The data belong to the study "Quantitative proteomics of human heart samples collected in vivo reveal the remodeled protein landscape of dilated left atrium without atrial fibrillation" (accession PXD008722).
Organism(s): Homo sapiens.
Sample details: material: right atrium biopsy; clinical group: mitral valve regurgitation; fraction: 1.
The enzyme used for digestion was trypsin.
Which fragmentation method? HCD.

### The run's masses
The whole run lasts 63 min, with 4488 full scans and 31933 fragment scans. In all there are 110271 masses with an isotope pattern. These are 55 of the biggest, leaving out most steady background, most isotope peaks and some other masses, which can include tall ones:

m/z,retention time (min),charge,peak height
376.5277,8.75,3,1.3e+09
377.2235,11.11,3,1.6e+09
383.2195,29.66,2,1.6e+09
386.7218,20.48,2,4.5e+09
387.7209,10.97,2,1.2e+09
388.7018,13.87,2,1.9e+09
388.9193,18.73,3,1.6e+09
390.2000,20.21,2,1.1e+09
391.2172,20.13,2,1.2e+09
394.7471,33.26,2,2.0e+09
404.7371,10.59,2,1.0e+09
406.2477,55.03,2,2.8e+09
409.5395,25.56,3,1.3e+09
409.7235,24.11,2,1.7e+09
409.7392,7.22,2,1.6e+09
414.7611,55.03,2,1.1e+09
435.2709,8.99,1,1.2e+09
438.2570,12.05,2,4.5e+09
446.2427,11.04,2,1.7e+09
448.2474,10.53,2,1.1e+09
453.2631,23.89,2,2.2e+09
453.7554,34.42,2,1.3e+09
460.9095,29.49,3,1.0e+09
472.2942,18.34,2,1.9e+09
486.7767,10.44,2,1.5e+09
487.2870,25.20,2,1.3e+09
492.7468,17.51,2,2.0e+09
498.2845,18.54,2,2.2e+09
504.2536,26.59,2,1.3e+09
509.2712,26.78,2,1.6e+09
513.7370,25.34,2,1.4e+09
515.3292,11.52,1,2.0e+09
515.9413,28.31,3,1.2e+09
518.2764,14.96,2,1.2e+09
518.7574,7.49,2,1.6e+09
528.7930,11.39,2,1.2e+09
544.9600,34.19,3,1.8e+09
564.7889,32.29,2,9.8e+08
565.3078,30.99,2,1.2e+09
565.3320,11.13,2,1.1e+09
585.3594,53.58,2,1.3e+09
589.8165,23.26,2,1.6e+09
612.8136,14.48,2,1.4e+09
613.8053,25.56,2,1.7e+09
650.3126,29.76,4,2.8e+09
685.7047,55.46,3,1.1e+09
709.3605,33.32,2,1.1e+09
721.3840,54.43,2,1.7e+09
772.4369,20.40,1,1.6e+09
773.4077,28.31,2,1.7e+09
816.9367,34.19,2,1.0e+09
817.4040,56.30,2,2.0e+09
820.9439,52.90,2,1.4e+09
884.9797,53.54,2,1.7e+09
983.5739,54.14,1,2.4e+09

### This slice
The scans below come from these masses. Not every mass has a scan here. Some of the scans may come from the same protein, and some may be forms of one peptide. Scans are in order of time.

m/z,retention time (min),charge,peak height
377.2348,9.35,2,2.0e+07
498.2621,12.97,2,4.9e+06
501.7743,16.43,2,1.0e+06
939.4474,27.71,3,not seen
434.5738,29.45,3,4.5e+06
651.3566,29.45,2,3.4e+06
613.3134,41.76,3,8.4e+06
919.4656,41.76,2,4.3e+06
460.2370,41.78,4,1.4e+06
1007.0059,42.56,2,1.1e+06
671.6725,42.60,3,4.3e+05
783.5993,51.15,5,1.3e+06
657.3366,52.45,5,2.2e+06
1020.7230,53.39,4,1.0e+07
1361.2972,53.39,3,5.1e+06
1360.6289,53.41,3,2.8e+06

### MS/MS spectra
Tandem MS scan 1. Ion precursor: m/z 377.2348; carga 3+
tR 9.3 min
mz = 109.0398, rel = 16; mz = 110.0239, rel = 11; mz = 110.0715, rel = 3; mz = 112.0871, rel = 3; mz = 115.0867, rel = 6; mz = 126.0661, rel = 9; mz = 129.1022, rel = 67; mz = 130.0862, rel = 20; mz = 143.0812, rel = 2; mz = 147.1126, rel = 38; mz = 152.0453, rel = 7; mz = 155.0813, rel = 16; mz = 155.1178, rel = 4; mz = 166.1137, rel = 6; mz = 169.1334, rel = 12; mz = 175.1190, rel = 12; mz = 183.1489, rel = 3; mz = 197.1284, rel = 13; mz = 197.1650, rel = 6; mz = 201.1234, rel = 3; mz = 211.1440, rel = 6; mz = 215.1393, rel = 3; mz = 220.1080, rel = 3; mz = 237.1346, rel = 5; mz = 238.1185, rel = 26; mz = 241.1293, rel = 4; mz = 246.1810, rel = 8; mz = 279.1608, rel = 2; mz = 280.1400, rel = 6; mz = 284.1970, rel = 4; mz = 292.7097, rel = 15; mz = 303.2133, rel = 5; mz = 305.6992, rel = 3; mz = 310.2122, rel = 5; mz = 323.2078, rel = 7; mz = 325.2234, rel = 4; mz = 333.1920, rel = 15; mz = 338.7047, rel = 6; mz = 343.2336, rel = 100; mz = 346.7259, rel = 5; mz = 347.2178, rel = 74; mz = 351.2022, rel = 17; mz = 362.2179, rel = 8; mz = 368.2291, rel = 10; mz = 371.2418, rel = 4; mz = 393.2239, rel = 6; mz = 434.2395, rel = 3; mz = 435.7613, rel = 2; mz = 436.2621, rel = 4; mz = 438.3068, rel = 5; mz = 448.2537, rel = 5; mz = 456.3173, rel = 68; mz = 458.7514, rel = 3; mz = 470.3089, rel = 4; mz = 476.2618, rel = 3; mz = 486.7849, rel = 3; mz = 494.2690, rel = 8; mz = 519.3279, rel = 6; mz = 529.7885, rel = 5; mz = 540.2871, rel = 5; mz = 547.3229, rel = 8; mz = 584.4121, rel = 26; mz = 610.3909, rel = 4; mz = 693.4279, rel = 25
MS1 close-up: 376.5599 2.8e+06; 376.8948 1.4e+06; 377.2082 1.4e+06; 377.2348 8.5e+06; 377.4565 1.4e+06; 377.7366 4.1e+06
Peak labels: nothing assigned
Assignment: none found

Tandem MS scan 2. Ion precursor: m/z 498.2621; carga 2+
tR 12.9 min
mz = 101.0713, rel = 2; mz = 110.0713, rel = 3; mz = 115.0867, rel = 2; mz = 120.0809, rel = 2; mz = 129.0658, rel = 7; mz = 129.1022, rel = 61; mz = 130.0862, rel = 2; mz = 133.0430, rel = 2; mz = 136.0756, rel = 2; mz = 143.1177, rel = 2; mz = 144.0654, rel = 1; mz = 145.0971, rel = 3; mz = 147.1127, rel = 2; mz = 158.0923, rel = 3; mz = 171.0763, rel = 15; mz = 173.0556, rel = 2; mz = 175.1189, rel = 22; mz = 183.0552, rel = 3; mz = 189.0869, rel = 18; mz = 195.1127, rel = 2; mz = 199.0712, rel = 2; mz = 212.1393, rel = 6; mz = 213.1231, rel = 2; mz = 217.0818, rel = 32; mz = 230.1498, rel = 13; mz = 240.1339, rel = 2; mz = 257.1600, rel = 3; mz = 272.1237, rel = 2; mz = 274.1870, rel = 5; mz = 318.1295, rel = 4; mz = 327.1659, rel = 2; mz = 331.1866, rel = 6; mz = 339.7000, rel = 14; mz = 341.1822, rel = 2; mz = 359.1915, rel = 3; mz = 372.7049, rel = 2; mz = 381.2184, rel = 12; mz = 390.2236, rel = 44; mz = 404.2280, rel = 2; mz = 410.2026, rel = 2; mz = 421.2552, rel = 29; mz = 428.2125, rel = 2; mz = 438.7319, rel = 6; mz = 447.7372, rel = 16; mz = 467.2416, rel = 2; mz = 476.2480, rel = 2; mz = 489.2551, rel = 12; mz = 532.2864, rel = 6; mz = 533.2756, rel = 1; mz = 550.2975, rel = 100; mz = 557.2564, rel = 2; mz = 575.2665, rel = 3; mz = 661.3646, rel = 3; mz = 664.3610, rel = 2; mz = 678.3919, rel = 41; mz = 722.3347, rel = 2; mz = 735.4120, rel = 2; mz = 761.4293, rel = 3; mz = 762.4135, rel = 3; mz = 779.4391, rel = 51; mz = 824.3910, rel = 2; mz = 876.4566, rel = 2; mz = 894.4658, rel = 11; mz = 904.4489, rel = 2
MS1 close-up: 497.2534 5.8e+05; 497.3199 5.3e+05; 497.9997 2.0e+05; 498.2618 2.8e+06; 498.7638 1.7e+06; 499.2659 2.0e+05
Peak labels:
175.1189: y1
274.1870: y2
421.2552: y3
550.2975: y4
678.3919: y5
339.7000: y5 2+
779.4391: y6
390.2236: y6 2+
894.4658: y7
447.7372: y7 2+
217.0818: b2
318.1295: b3
575.2665: b5
722.3347: b6
158.0923: y1-NH3
257.1600: y2-NH3
404.2280: y3-NH3
532.2864: y4-H2O
533.2756: y4-NH3
661.3646: y5-NH3
331.1866: y5-NH3 2+
761.4293: y6-H2O
762.4135: y6-NH3
381.2184: y6-H2O 2+
876.4566: y7-H2O
438.7319: y7-H2O 2+
199.0712: b2-H2O
428.2125: b4-H2O
557.2564: b5-H2O
189.0869: a2
489.2551: parent-H2O 2+
212.1393: int(TK-H2O)
230.1498: int(TK)
341.1822: int(TKE-H2O)
359.1915: int(TKE)
120.0809: imm(F)
Assignment: TDTKEFVR [99%]

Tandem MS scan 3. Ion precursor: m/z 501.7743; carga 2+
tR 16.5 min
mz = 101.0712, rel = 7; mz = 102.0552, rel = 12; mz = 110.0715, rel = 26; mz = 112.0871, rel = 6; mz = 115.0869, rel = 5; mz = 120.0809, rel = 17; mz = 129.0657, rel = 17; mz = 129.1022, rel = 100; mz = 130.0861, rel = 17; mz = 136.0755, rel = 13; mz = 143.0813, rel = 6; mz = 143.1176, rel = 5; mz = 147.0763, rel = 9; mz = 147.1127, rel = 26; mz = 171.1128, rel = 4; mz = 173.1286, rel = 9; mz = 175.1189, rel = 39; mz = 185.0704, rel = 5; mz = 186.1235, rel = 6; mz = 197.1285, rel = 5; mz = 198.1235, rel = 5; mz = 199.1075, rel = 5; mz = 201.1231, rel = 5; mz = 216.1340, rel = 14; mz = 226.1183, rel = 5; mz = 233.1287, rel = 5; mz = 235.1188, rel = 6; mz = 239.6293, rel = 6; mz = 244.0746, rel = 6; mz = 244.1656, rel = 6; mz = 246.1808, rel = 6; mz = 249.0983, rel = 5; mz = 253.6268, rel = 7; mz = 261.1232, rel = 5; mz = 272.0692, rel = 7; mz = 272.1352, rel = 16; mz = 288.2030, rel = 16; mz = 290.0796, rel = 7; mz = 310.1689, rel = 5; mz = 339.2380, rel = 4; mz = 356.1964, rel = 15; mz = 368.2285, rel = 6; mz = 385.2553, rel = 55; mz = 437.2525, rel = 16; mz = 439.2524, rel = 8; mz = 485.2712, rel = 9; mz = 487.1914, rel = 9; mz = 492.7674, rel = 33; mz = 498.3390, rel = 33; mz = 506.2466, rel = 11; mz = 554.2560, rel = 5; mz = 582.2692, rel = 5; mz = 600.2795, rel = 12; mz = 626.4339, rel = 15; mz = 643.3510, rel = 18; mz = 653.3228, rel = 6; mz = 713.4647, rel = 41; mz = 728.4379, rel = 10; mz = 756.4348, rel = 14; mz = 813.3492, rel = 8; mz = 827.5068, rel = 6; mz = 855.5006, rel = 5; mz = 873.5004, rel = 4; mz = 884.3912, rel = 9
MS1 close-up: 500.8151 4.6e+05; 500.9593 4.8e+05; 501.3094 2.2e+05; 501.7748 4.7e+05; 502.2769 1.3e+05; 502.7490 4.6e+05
Peak labels:
175.1189: y1
288.2030: y2
385.2553: y3
498.3390: y4
626.4339: y5
713.4647: y6
873.5004: y7
437.2525: y7 2+
290.0796: b2
368.2285: y3-NH3
272.0692: b2-H2O
487.1914: b4-H2O
600.2795: b5-H2O
102.0552: a1
492.7674: parent-H2O 2+
339.2380: int(KLP)
112.0871: imm(R-NH3)
Assignment: EC[+57.0215]SKLPLR [99%]

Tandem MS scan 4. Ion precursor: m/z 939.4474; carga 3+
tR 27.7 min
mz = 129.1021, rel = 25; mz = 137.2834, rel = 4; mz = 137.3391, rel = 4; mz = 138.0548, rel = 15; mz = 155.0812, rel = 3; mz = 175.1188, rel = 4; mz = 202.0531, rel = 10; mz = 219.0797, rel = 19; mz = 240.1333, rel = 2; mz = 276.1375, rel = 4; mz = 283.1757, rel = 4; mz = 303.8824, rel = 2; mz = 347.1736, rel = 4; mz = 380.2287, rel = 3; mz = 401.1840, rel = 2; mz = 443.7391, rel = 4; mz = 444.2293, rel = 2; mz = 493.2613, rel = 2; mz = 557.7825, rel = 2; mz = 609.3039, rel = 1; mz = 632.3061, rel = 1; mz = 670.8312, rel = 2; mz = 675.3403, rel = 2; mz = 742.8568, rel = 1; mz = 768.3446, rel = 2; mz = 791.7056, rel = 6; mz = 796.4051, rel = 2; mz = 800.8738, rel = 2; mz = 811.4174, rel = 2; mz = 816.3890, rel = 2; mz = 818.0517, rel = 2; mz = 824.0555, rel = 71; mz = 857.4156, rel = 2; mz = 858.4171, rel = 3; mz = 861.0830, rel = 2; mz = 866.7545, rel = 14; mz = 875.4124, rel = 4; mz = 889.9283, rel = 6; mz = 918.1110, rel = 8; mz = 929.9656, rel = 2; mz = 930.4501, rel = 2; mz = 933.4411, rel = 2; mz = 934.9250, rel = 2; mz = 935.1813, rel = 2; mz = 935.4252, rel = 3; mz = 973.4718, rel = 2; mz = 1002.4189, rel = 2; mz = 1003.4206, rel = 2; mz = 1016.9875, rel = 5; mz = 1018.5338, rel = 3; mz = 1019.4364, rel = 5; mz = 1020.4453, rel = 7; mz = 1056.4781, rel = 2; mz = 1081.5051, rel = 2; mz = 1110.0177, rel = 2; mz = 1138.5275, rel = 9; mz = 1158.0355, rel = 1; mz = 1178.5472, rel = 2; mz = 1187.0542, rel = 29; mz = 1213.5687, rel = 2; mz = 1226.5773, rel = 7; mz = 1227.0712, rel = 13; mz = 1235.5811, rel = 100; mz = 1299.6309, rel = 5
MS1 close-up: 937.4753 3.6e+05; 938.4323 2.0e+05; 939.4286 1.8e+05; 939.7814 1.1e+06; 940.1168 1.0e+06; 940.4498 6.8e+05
Peak labels:
175.1188: y1
493.2613: y9 2+
557.7825: y10 2+
670.8312: y12 2+
742.8568: y14 2+
816.3890: y15 2+
973.4718: y18 2+
1016.9875: y19 2+
1081.5051: y20 2+
1110.0177: y21 2+
1138.5275: y22 2+
1187.0542: y23 2+
1235.5811: y24 2+
824.0555: y24 3+
1299.6309: y25 2+
866.7545: y25 3+
219.0797: b2
347.1736: b3
444.2293: b4
796.4051: y7-NH3
1226.5773: y11-NH3
1178.5472: y23-NH3 2+
1227.0712: y24-NH3 2+
155.0812: b2-CH4SO
283.1757: b3-CH4SO
380.2287: b4-CH4SO
918.1110: parent-CH4SO 3+
933.4411: parent-H2O 3+
276.1375: int(M[+15.9949]K)
Assignment: AM[+15.9949]KPPGGESSNLFGSPEEATPSSRPNR [99%]

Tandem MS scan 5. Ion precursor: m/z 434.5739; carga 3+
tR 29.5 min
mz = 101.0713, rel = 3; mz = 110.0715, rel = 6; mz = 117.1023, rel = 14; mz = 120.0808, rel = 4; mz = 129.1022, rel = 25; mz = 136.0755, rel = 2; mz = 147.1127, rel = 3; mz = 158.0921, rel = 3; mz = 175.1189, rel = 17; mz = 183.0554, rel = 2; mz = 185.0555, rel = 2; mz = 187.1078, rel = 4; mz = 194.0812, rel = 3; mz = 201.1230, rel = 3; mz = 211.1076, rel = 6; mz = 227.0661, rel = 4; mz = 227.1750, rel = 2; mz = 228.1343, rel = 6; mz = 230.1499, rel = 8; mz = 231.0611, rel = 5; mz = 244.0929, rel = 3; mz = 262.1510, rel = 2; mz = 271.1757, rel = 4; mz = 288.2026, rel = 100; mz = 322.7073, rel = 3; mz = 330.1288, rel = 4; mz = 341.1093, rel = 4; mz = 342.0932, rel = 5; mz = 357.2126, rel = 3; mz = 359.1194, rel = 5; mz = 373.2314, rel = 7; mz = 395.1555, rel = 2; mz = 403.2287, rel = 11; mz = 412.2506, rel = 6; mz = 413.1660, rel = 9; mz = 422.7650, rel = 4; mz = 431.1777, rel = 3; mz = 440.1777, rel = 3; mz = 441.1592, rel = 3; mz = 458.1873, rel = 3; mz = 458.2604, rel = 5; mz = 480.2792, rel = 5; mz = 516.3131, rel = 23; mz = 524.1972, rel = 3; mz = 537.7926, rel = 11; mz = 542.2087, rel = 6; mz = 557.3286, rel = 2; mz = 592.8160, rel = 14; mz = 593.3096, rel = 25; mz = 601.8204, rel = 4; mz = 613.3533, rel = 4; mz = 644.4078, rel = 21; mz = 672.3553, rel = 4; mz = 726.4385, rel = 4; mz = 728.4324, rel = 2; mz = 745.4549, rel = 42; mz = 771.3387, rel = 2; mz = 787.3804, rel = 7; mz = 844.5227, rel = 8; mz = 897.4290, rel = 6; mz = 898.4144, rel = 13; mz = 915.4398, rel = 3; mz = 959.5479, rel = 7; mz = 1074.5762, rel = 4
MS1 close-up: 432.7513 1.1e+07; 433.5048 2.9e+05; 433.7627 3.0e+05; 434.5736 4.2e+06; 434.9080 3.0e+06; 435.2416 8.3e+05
Peak labels:
175.1189: y1
288.2026: y2
403.2287: y3
516.3131: y4
644.4078: y5
322.7073: y5 2+
745.4549: y6
373.2314: y6 2+
844.5227: y7
422.7650: y7 2+
959.5479: y8
480.2792: y8 2+
1074.5762: y9
537.7926: y9 2+
601.8204: y10 2+
228.1343: b2
458.1873: b4
158.0921: y1-NH3
271.1757: y2-NH3
728.4324: y6-NH3
592.8160: y10-H2O 2+
593.3096: y10-NH3 2+
211.1076: b2-NH3
440.1777: b4-H2O
441.1592: b4-NH3
201.1230: int(VT)
230.1499: int(TK)
231.0611: int(DD)
244.0929: int(QD)
330.1288: int(DDV)
357.2126: int(KLD)
359.1194: int(QDD)
431.1777: int(DDVT)
458.2604: int(TKLD)
101.0713: imm(Q)
Assignment: VQDDVTKLDLR [99%]

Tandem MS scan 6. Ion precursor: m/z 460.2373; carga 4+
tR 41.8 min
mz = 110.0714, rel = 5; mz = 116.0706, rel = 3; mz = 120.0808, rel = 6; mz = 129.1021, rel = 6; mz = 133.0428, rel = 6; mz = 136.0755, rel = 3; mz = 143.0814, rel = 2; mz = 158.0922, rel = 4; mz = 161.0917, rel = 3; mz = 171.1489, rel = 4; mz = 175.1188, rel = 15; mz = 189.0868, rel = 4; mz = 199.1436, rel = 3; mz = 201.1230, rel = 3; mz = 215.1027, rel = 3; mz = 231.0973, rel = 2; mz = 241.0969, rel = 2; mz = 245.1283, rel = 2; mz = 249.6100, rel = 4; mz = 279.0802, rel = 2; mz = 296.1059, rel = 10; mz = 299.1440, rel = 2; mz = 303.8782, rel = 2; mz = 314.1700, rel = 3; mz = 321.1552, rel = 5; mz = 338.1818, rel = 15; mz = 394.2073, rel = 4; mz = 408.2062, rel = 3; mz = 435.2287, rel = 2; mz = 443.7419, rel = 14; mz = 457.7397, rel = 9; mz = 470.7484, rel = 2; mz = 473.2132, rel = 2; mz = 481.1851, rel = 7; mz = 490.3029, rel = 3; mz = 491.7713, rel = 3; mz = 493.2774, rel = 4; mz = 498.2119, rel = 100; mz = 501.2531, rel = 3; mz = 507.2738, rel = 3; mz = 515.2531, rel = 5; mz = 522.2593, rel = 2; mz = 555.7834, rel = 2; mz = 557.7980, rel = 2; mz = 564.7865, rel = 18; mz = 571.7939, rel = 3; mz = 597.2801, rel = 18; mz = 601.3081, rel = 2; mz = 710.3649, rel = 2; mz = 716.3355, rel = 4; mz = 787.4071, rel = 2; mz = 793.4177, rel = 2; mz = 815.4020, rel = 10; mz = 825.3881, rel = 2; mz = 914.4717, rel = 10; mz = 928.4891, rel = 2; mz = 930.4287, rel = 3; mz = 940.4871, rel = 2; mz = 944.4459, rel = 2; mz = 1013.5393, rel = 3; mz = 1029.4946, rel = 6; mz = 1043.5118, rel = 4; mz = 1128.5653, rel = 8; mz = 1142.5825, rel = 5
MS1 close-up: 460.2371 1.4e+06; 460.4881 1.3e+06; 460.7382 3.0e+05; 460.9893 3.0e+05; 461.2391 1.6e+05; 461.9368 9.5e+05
Peak labels:
175.1188: y1
338.1818: y2
498.2119: y3
249.6100: y3 2+
597.2801: y4
299.1440: y4 2+
710.3649: y5
825.3881: y6
189.0868: b2
473.2132: b4
601.3081: b5
716.3355: b6
815.4020: b7
408.2062: b7 2+
914.4717: b8
457.7397: b8 2+
1013.5393: b9
507.2738: b9 2+
1128.5653: b10
564.7865: b10 2+
158.0922: y1-NH3
321.1552: y2-NH3
481.1851: y3-NH3
241.0969: y3-NH3 2+
555.7834: b10-H2O 2+
161.0917: a2
787.4071: a7
171.1489: int(VV-CO)
199.1436: int(VV)
215.1027: int(DV)
314.1700: int(DVV)
110.0714: imm(H)
120.0808: imm(F)
133.0428: imm(C(cam))
136.0755: imm(Y)
Assignment: STFHKDVVVDLVC[+57.0215]YR [99%]

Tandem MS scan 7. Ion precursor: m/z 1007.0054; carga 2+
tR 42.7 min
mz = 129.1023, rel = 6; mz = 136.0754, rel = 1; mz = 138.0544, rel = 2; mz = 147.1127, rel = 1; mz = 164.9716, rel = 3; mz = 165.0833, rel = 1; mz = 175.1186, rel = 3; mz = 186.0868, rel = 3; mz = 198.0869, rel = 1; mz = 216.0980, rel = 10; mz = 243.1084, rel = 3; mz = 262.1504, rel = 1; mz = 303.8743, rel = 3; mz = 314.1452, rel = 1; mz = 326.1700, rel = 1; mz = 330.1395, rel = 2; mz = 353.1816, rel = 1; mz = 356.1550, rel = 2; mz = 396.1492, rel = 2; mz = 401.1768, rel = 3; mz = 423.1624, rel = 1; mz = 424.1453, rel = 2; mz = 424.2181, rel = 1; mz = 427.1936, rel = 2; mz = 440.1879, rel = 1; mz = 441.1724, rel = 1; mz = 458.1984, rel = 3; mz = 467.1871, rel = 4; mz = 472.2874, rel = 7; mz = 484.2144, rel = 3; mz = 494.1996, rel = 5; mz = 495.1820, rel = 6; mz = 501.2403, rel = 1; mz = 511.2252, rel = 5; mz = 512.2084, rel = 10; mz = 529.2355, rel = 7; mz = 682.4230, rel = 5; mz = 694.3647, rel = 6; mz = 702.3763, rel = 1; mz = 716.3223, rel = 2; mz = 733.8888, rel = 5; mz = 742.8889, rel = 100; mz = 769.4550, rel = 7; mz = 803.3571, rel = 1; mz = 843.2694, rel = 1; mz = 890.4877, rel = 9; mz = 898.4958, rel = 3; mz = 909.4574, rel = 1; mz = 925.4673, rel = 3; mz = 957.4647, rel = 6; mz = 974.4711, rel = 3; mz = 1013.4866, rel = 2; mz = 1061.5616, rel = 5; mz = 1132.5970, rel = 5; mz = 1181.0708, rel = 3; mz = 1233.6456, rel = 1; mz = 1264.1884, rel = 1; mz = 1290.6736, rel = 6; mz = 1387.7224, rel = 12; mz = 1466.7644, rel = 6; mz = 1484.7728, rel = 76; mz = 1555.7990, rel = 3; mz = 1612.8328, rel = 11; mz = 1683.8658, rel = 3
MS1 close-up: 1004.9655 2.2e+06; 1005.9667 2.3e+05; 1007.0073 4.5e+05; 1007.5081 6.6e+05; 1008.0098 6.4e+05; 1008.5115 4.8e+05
Peak labels:
175.1186: y1
262.1504: y2
472.2874: y4
682.4230: y6
769.4550: y7
898.4958: y8
1061.5616: y9
1132.5970: y10
1233.6456: y11
1290.6736: y12
1387.7224: y13
694.3647: y13 2+
1484.7728: y14
742.8889: y14 2+
1555.7990: y15
1612.8328: y16
1683.8658: y17
216.0980: b2
330.1395: b3
401.1768: b4
458.1984: b5
529.2355: b6
1466.7644: y14-H2O
733.8888: y14-H2O 2+
198.0869: b2-H2O
440.1879: b5-H2O
441.1724: b5-NH3
511.2252: b6-H2O
512.2084: b6-NH3
501.2403: a6
186.0868: int(NA)
243.1084: int(NAG)
314.1452: int(NAGA)
353.1816: int(PPGT)
424.2181: int(PPGTA)
136.0754: imm(Y)
Assignment: NTNAGAPPGTAYQ[+0.9840]SPLPLSR [99%]

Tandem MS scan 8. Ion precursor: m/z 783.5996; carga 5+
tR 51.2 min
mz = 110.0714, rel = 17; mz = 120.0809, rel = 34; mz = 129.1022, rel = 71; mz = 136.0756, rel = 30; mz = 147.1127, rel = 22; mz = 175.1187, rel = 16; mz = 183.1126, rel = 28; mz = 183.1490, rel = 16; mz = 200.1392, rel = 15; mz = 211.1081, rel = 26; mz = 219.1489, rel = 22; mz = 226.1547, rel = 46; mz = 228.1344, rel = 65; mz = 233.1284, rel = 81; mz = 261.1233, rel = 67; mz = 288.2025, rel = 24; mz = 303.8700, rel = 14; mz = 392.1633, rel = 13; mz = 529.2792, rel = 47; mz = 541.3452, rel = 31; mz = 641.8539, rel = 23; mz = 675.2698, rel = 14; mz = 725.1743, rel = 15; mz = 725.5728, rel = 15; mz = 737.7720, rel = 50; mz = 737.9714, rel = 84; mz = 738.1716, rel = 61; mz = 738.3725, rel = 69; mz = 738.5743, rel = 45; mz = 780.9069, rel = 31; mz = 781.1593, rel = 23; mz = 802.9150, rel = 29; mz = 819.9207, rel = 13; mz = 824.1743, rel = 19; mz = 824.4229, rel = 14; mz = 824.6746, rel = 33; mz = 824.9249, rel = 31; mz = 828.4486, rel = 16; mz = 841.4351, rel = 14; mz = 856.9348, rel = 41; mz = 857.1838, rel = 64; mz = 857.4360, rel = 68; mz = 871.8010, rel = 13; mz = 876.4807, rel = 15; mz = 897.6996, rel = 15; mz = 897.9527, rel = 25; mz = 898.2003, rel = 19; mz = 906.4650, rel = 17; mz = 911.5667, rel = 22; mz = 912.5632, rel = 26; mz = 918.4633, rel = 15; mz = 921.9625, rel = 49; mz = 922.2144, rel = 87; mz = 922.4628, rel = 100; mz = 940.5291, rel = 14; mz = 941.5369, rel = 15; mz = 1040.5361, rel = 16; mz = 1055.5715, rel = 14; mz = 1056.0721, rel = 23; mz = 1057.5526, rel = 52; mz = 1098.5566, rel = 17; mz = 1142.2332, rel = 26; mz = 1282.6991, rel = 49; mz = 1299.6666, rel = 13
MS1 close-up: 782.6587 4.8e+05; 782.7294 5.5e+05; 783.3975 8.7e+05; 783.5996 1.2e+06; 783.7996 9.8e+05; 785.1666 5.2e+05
Peak labels:
147.1127: y1
1057.5526: y9
529.2792: y9 2+
1282.6991: y11
641.8539: y11 2+
876.4807: y15 2+
940.5291: y16 2+
1055.5715: y18 2+
828.4486: y21 3+
1040.5361: y26 3+
1098.5566: y28 3+
1142.2332: y29 3+
737.7720: y31 5+
228.1344: b2
129.1022: y1-H2O
211.1081: b2-NH3
200.1392: a2
392.1633: int(PYM)
110.0714: imm(H)
136.0756: imm(Y)
737.9714: y31 5+ 13C
738.1716: y31 5+ 13C2
738.3725: y31 5+ 13C3
1056.0721: y18 2+ 13C
Assignment: INPYMSSPC[+57.0215]HIEM[+15.9949]ILTEKEQIVPKPEEEVAQKK with an M+2 precursor [45%]; INPYM[+15.9949]SSPC[+57.0215]HIEMILTEKEQIVPKPEEEVAQKK with an M+2 precursor [35%]
The site of the modification is ambiguous.

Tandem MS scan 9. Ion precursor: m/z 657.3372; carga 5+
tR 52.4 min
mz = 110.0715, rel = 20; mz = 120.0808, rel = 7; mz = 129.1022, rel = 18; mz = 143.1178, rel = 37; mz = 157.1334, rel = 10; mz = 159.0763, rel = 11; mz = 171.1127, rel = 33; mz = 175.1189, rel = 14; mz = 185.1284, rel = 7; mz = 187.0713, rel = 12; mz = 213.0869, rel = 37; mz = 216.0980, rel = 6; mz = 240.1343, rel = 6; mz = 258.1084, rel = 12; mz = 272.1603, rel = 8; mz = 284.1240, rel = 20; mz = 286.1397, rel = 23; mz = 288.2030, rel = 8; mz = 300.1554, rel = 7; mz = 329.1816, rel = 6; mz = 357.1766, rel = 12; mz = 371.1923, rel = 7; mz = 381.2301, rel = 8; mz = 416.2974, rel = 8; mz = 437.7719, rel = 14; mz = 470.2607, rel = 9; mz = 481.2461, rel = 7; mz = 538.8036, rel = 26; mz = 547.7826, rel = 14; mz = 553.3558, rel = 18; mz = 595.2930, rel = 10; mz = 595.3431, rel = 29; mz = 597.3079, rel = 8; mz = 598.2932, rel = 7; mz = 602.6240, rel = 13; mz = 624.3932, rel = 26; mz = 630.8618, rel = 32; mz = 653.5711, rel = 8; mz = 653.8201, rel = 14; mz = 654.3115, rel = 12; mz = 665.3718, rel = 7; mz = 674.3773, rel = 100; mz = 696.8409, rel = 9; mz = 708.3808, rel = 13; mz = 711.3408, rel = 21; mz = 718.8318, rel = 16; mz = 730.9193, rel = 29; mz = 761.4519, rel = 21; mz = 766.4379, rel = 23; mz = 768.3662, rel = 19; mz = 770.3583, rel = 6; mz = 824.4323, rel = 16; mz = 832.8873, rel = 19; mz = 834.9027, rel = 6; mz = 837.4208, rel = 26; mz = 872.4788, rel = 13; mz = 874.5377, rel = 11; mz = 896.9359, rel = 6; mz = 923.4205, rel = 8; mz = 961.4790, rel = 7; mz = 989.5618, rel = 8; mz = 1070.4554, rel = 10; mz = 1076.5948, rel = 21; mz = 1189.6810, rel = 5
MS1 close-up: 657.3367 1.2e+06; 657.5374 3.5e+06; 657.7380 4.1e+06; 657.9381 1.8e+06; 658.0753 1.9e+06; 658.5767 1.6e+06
Peak labels:
175.1189: y1
288.2030: y2
416.2974: y3
553.3558: y4
624.3932: y5
761.4519: y6
381.2301: y6 2+
874.5377: y7
437.7719: y7 2+
989.5618: y8
1076.5948: y9
538.8036: y9 2+
1189.6810: y10
595.3431: y10 2+
630.8618: y11 2+
674.3773: y12 2+
730.9193: y13 2+
766.4379: y14 2+
872.4788: y16 2+
171.1127: b2
286.1397: b3
357.1766: b4
470.2607: b5
696.8409: b14 2+
770.3583: b15 2+
665.3718: y12-H2O 2+
143.1178: a2
329.1816: a4
157.1334: int(AL-CO)
159.0763: int(SA)
185.1284: int(AL)
187.0713: int(AD)
213.0869: int(PN[+0.9840])
216.0980: int(TN)
258.1084: int(ADA)
272.1603: int(ALS)
284.1240: int(PN[+0.9840]A)
300.1554: int(DAL)
371.1923: int(ADAL)
110.0715: imm(H)
Assignment: VADALTNAVAHVDDM[+15.9949]PN[+0.9840]ALSALSDLHAHKLR [95%]

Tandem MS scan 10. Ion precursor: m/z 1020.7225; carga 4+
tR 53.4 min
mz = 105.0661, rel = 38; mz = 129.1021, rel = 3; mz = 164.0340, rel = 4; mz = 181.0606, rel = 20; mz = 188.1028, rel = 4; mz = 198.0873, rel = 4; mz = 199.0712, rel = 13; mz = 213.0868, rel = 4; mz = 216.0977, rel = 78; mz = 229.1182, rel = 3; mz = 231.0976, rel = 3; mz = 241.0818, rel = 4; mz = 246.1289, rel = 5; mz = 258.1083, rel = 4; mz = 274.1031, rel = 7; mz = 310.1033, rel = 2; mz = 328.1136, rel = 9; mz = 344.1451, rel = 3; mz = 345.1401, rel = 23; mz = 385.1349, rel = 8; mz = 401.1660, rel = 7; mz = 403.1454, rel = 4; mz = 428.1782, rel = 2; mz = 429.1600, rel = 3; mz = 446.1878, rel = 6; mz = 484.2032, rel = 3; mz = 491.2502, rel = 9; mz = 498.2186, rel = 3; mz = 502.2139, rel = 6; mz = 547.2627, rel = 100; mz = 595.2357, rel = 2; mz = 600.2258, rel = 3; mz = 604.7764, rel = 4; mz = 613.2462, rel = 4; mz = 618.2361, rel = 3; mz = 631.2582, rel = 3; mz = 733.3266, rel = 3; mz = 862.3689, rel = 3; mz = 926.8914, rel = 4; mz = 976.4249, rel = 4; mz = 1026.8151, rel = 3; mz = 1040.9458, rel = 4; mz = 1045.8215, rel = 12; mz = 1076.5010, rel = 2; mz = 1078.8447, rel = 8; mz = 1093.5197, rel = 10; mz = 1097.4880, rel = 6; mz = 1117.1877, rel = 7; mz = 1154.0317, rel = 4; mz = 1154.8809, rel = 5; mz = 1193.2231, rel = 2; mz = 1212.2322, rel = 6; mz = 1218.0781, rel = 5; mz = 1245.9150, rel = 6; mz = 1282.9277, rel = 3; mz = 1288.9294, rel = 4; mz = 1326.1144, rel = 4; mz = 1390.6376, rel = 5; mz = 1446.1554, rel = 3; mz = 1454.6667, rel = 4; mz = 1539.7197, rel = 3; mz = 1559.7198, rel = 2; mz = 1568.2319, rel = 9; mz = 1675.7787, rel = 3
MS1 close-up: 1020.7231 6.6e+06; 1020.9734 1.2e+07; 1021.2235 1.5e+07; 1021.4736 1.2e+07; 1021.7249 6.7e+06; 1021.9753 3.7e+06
Peak labels:
491.2502: y3
246.1289: y3 2+
1093.5197: y8
547.2627: y8 2+
604.7764: y9 2+
733.3266: y11 2+
862.3689: y13 2+
926.8914: y14 2+
976.4249: y15 2+
1040.9458: y16 2+
1097.4880: y17 2+
1154.0317: y18 2+
1218.0781: y19 2+
1326.1144: y21 2+
1390.6376: y22 2+
1454.6667: y23 2+
1539.7197: y25 2+
1026.8151: y25 3+
1568.2319: y26 2+
1045.8215: y26 3+
1078.8447: y27 3+
1117.1877: y28 3+
1154.8809: y29 3+
1193.2231: y30 3+
1212.2322: y31 3+
1245.9150: y32 3+
1288.9294: y33 3+
216.0977: b2
345.1401: b3
446.1878: b4
618.2361: b6
1076.5010: y8-NH3
1446.1554: y23-NH3 2+
1559.7198: y26-NH3 2+
198.0873: b2-H2O
199.0712: b2-NH3
328.1136: b3-NH3
428.1782: b4-H2O
429.1600: b4-NH3
600.2258: b6-H2O
188.1028: a2
213.0868: int(DP)
229.1182: int(DL)
231.0976: int(ET)
258.1083: int(QE)
274.1031: int(TGD)
344.1451: int(DLD)
401.1660: int(GDLD)
403.1454: int(ETGD)
Assignment: SQETGDLDVGGLQETDKIIEVEEEQEDPYLNDRC[+57.0215]R [99%]

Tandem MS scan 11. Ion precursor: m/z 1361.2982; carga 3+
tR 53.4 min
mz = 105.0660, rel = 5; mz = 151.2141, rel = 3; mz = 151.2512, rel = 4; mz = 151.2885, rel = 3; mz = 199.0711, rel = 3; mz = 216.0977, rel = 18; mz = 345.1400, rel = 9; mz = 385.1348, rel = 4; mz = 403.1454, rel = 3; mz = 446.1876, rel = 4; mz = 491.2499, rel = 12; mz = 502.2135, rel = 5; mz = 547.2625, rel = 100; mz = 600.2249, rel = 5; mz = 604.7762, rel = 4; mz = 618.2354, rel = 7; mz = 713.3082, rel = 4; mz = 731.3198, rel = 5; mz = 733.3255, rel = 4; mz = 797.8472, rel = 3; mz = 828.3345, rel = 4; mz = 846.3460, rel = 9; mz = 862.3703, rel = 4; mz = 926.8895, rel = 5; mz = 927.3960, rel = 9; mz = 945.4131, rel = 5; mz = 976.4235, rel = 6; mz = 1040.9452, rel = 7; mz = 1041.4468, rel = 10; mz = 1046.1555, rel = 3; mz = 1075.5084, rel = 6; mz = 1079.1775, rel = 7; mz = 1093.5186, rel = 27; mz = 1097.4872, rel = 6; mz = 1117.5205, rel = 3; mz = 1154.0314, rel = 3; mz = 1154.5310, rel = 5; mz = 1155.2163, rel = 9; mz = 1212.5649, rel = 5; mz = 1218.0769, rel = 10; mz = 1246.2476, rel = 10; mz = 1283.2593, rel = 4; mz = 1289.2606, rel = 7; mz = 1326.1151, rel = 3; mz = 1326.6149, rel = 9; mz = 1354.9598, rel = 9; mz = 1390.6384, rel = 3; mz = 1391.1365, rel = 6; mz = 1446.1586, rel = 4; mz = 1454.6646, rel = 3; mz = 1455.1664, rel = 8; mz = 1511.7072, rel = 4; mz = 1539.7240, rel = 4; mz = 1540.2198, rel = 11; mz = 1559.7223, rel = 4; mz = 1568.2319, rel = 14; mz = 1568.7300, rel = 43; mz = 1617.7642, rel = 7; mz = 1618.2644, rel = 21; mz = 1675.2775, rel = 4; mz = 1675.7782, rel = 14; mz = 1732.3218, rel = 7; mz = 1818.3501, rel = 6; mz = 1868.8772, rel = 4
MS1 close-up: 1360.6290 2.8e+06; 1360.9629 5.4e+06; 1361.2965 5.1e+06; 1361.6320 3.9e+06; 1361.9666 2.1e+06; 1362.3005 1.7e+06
Peak labels:
491.2499: y3
1093.5186: y8
547.2625: y8 2+
604.7762: y9 2+
733.3255: y11 2+
797.8472: y12 2+
862.3703: y13 2+
926.8895: y14 2+
976.4235: y15 2+
1040.9452: y16 2+
1097.4872: y17 2+
1154.0314: y18 2+
1218.0769: y19 2+
1326.1151: y21 2+
1390.6384: y22 2+
1454.6646: y23 2+
1539.7240: y25 2+
1568.2319: y26 2+
1617.7642: y27 2+
1675.2775: y28 2+
216.0977: b2
345.1400: b3
446.1876: b4
618.2354: b6
731.3198: b7
846.3460: b8
945.4131: b9
1075.5084: y8-H2O
1446.1586: y23-NH3 2+
1559.7223: y26-NH3 2+
199.0711: b2-NH3
600.2249: b6-H2O
713.3082: b7-H2O
828.3345: b8-H2O
927.3960: b9-H2O
1041.4468: b11-H2O
1154.5310: b12-H2O
1868.8772: b18-H2O
1354.9598: parent-NH3 3+
403.1454: int(ETGD)
1326.6149: y21 2+ 13C
1391.1365: y22 2+ 13C
1455.1664: y23 2+ 13C
1540.2198: y25 2+ 13C
1568.7300: y26 2+ 13C
1618.2644: y27 2+ 13C
1675.7782: y28 2+ 13C
Assignment: SQETGDLDVGGLQETDKIIEVEEEQEDPYLNDRC[+57.0215]R with an M+2 precursor [75%]; SQETGDLDVGGLQ[+0.9840]ETDKIIEVEEEQEDPYLNDRC[+57.0215]R with an M+1 precursor [20%]
Either deamidation, or the instrument picked a heavier isotope.

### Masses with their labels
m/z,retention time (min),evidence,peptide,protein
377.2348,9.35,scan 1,no label,-
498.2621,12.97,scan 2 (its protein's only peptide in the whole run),TDTKEFVR,PAM (rests on one peptide)
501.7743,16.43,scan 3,EC[+57.0215]SKLPLR,FBLN1
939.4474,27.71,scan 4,AM[+15.9949]KPPGGESSNLFGSPEEATPSSRPNR,JPT2
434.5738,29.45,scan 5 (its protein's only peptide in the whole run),VQDDVTKLDLR,TRNT1 (rests on one peptide)
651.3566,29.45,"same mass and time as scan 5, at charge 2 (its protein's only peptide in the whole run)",VQDDVTKLDLR,TRNT1 (rests on one peptide)
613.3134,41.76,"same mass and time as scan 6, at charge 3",STFHKDVVVDLVC[+57.0215]YR,OGDH
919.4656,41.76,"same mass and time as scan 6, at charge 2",STFHKDVVVDLVC[+57.0215]YR,OGDH
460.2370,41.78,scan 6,STFHKDVVVDLVC[+57.0215]YR,OGDH
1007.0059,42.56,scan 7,NTNAGAPPGTAYQ[+0.9840]SPLPLSR,OGDH
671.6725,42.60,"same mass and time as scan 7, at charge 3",NTNAGAPPGTAYQ[+0.9840]SPLPLSR,OGDH
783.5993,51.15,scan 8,INPYMSSPC[+57.0215]HIEM[+15.9949]ILTEKEQIVPKPEEEVAQKK with an M+2 precursor (site uncertain),RPL17
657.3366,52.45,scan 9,VADALTNAVAHVDDM[+15.9949]PN[+0.9840]ALSALSDLHAHKLR,HBA1 (or a close relative)
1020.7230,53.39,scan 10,SQETGDLDVGGLQETDKIIEVEEEQEDPYLNDRC[+57.0215]R,FBLN1 (or a close relative)
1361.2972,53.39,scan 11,SQETGDLDVGGLQETDKIIEVEEEQEDPYLNDRC[+57.0215]R with an M+2 precursor (uncertain),FBLN1 (or a close relative)
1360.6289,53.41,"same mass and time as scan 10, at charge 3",SQETGDLDVGGLQETDKIIEVEEEQEDPYLNDRC[+57.0215]R,FBLN1 (or a close relative)

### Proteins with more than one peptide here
- Scans 3, 10 and 11: 2 peptides of Isoform C of Fibulin-1 (FBLN1, P23142-4). These scans cover residues 147-181 and 578-585 of its 683 residues. 1 of the peptides could also come from a close relative.
- Scans 6 and 7: 2 peptides of 2-oxoglutarate dehydrogenase complex component E1 (OGDH, Q02218). These scans cover residues 82-101 and 495-509 of its 1023 residues.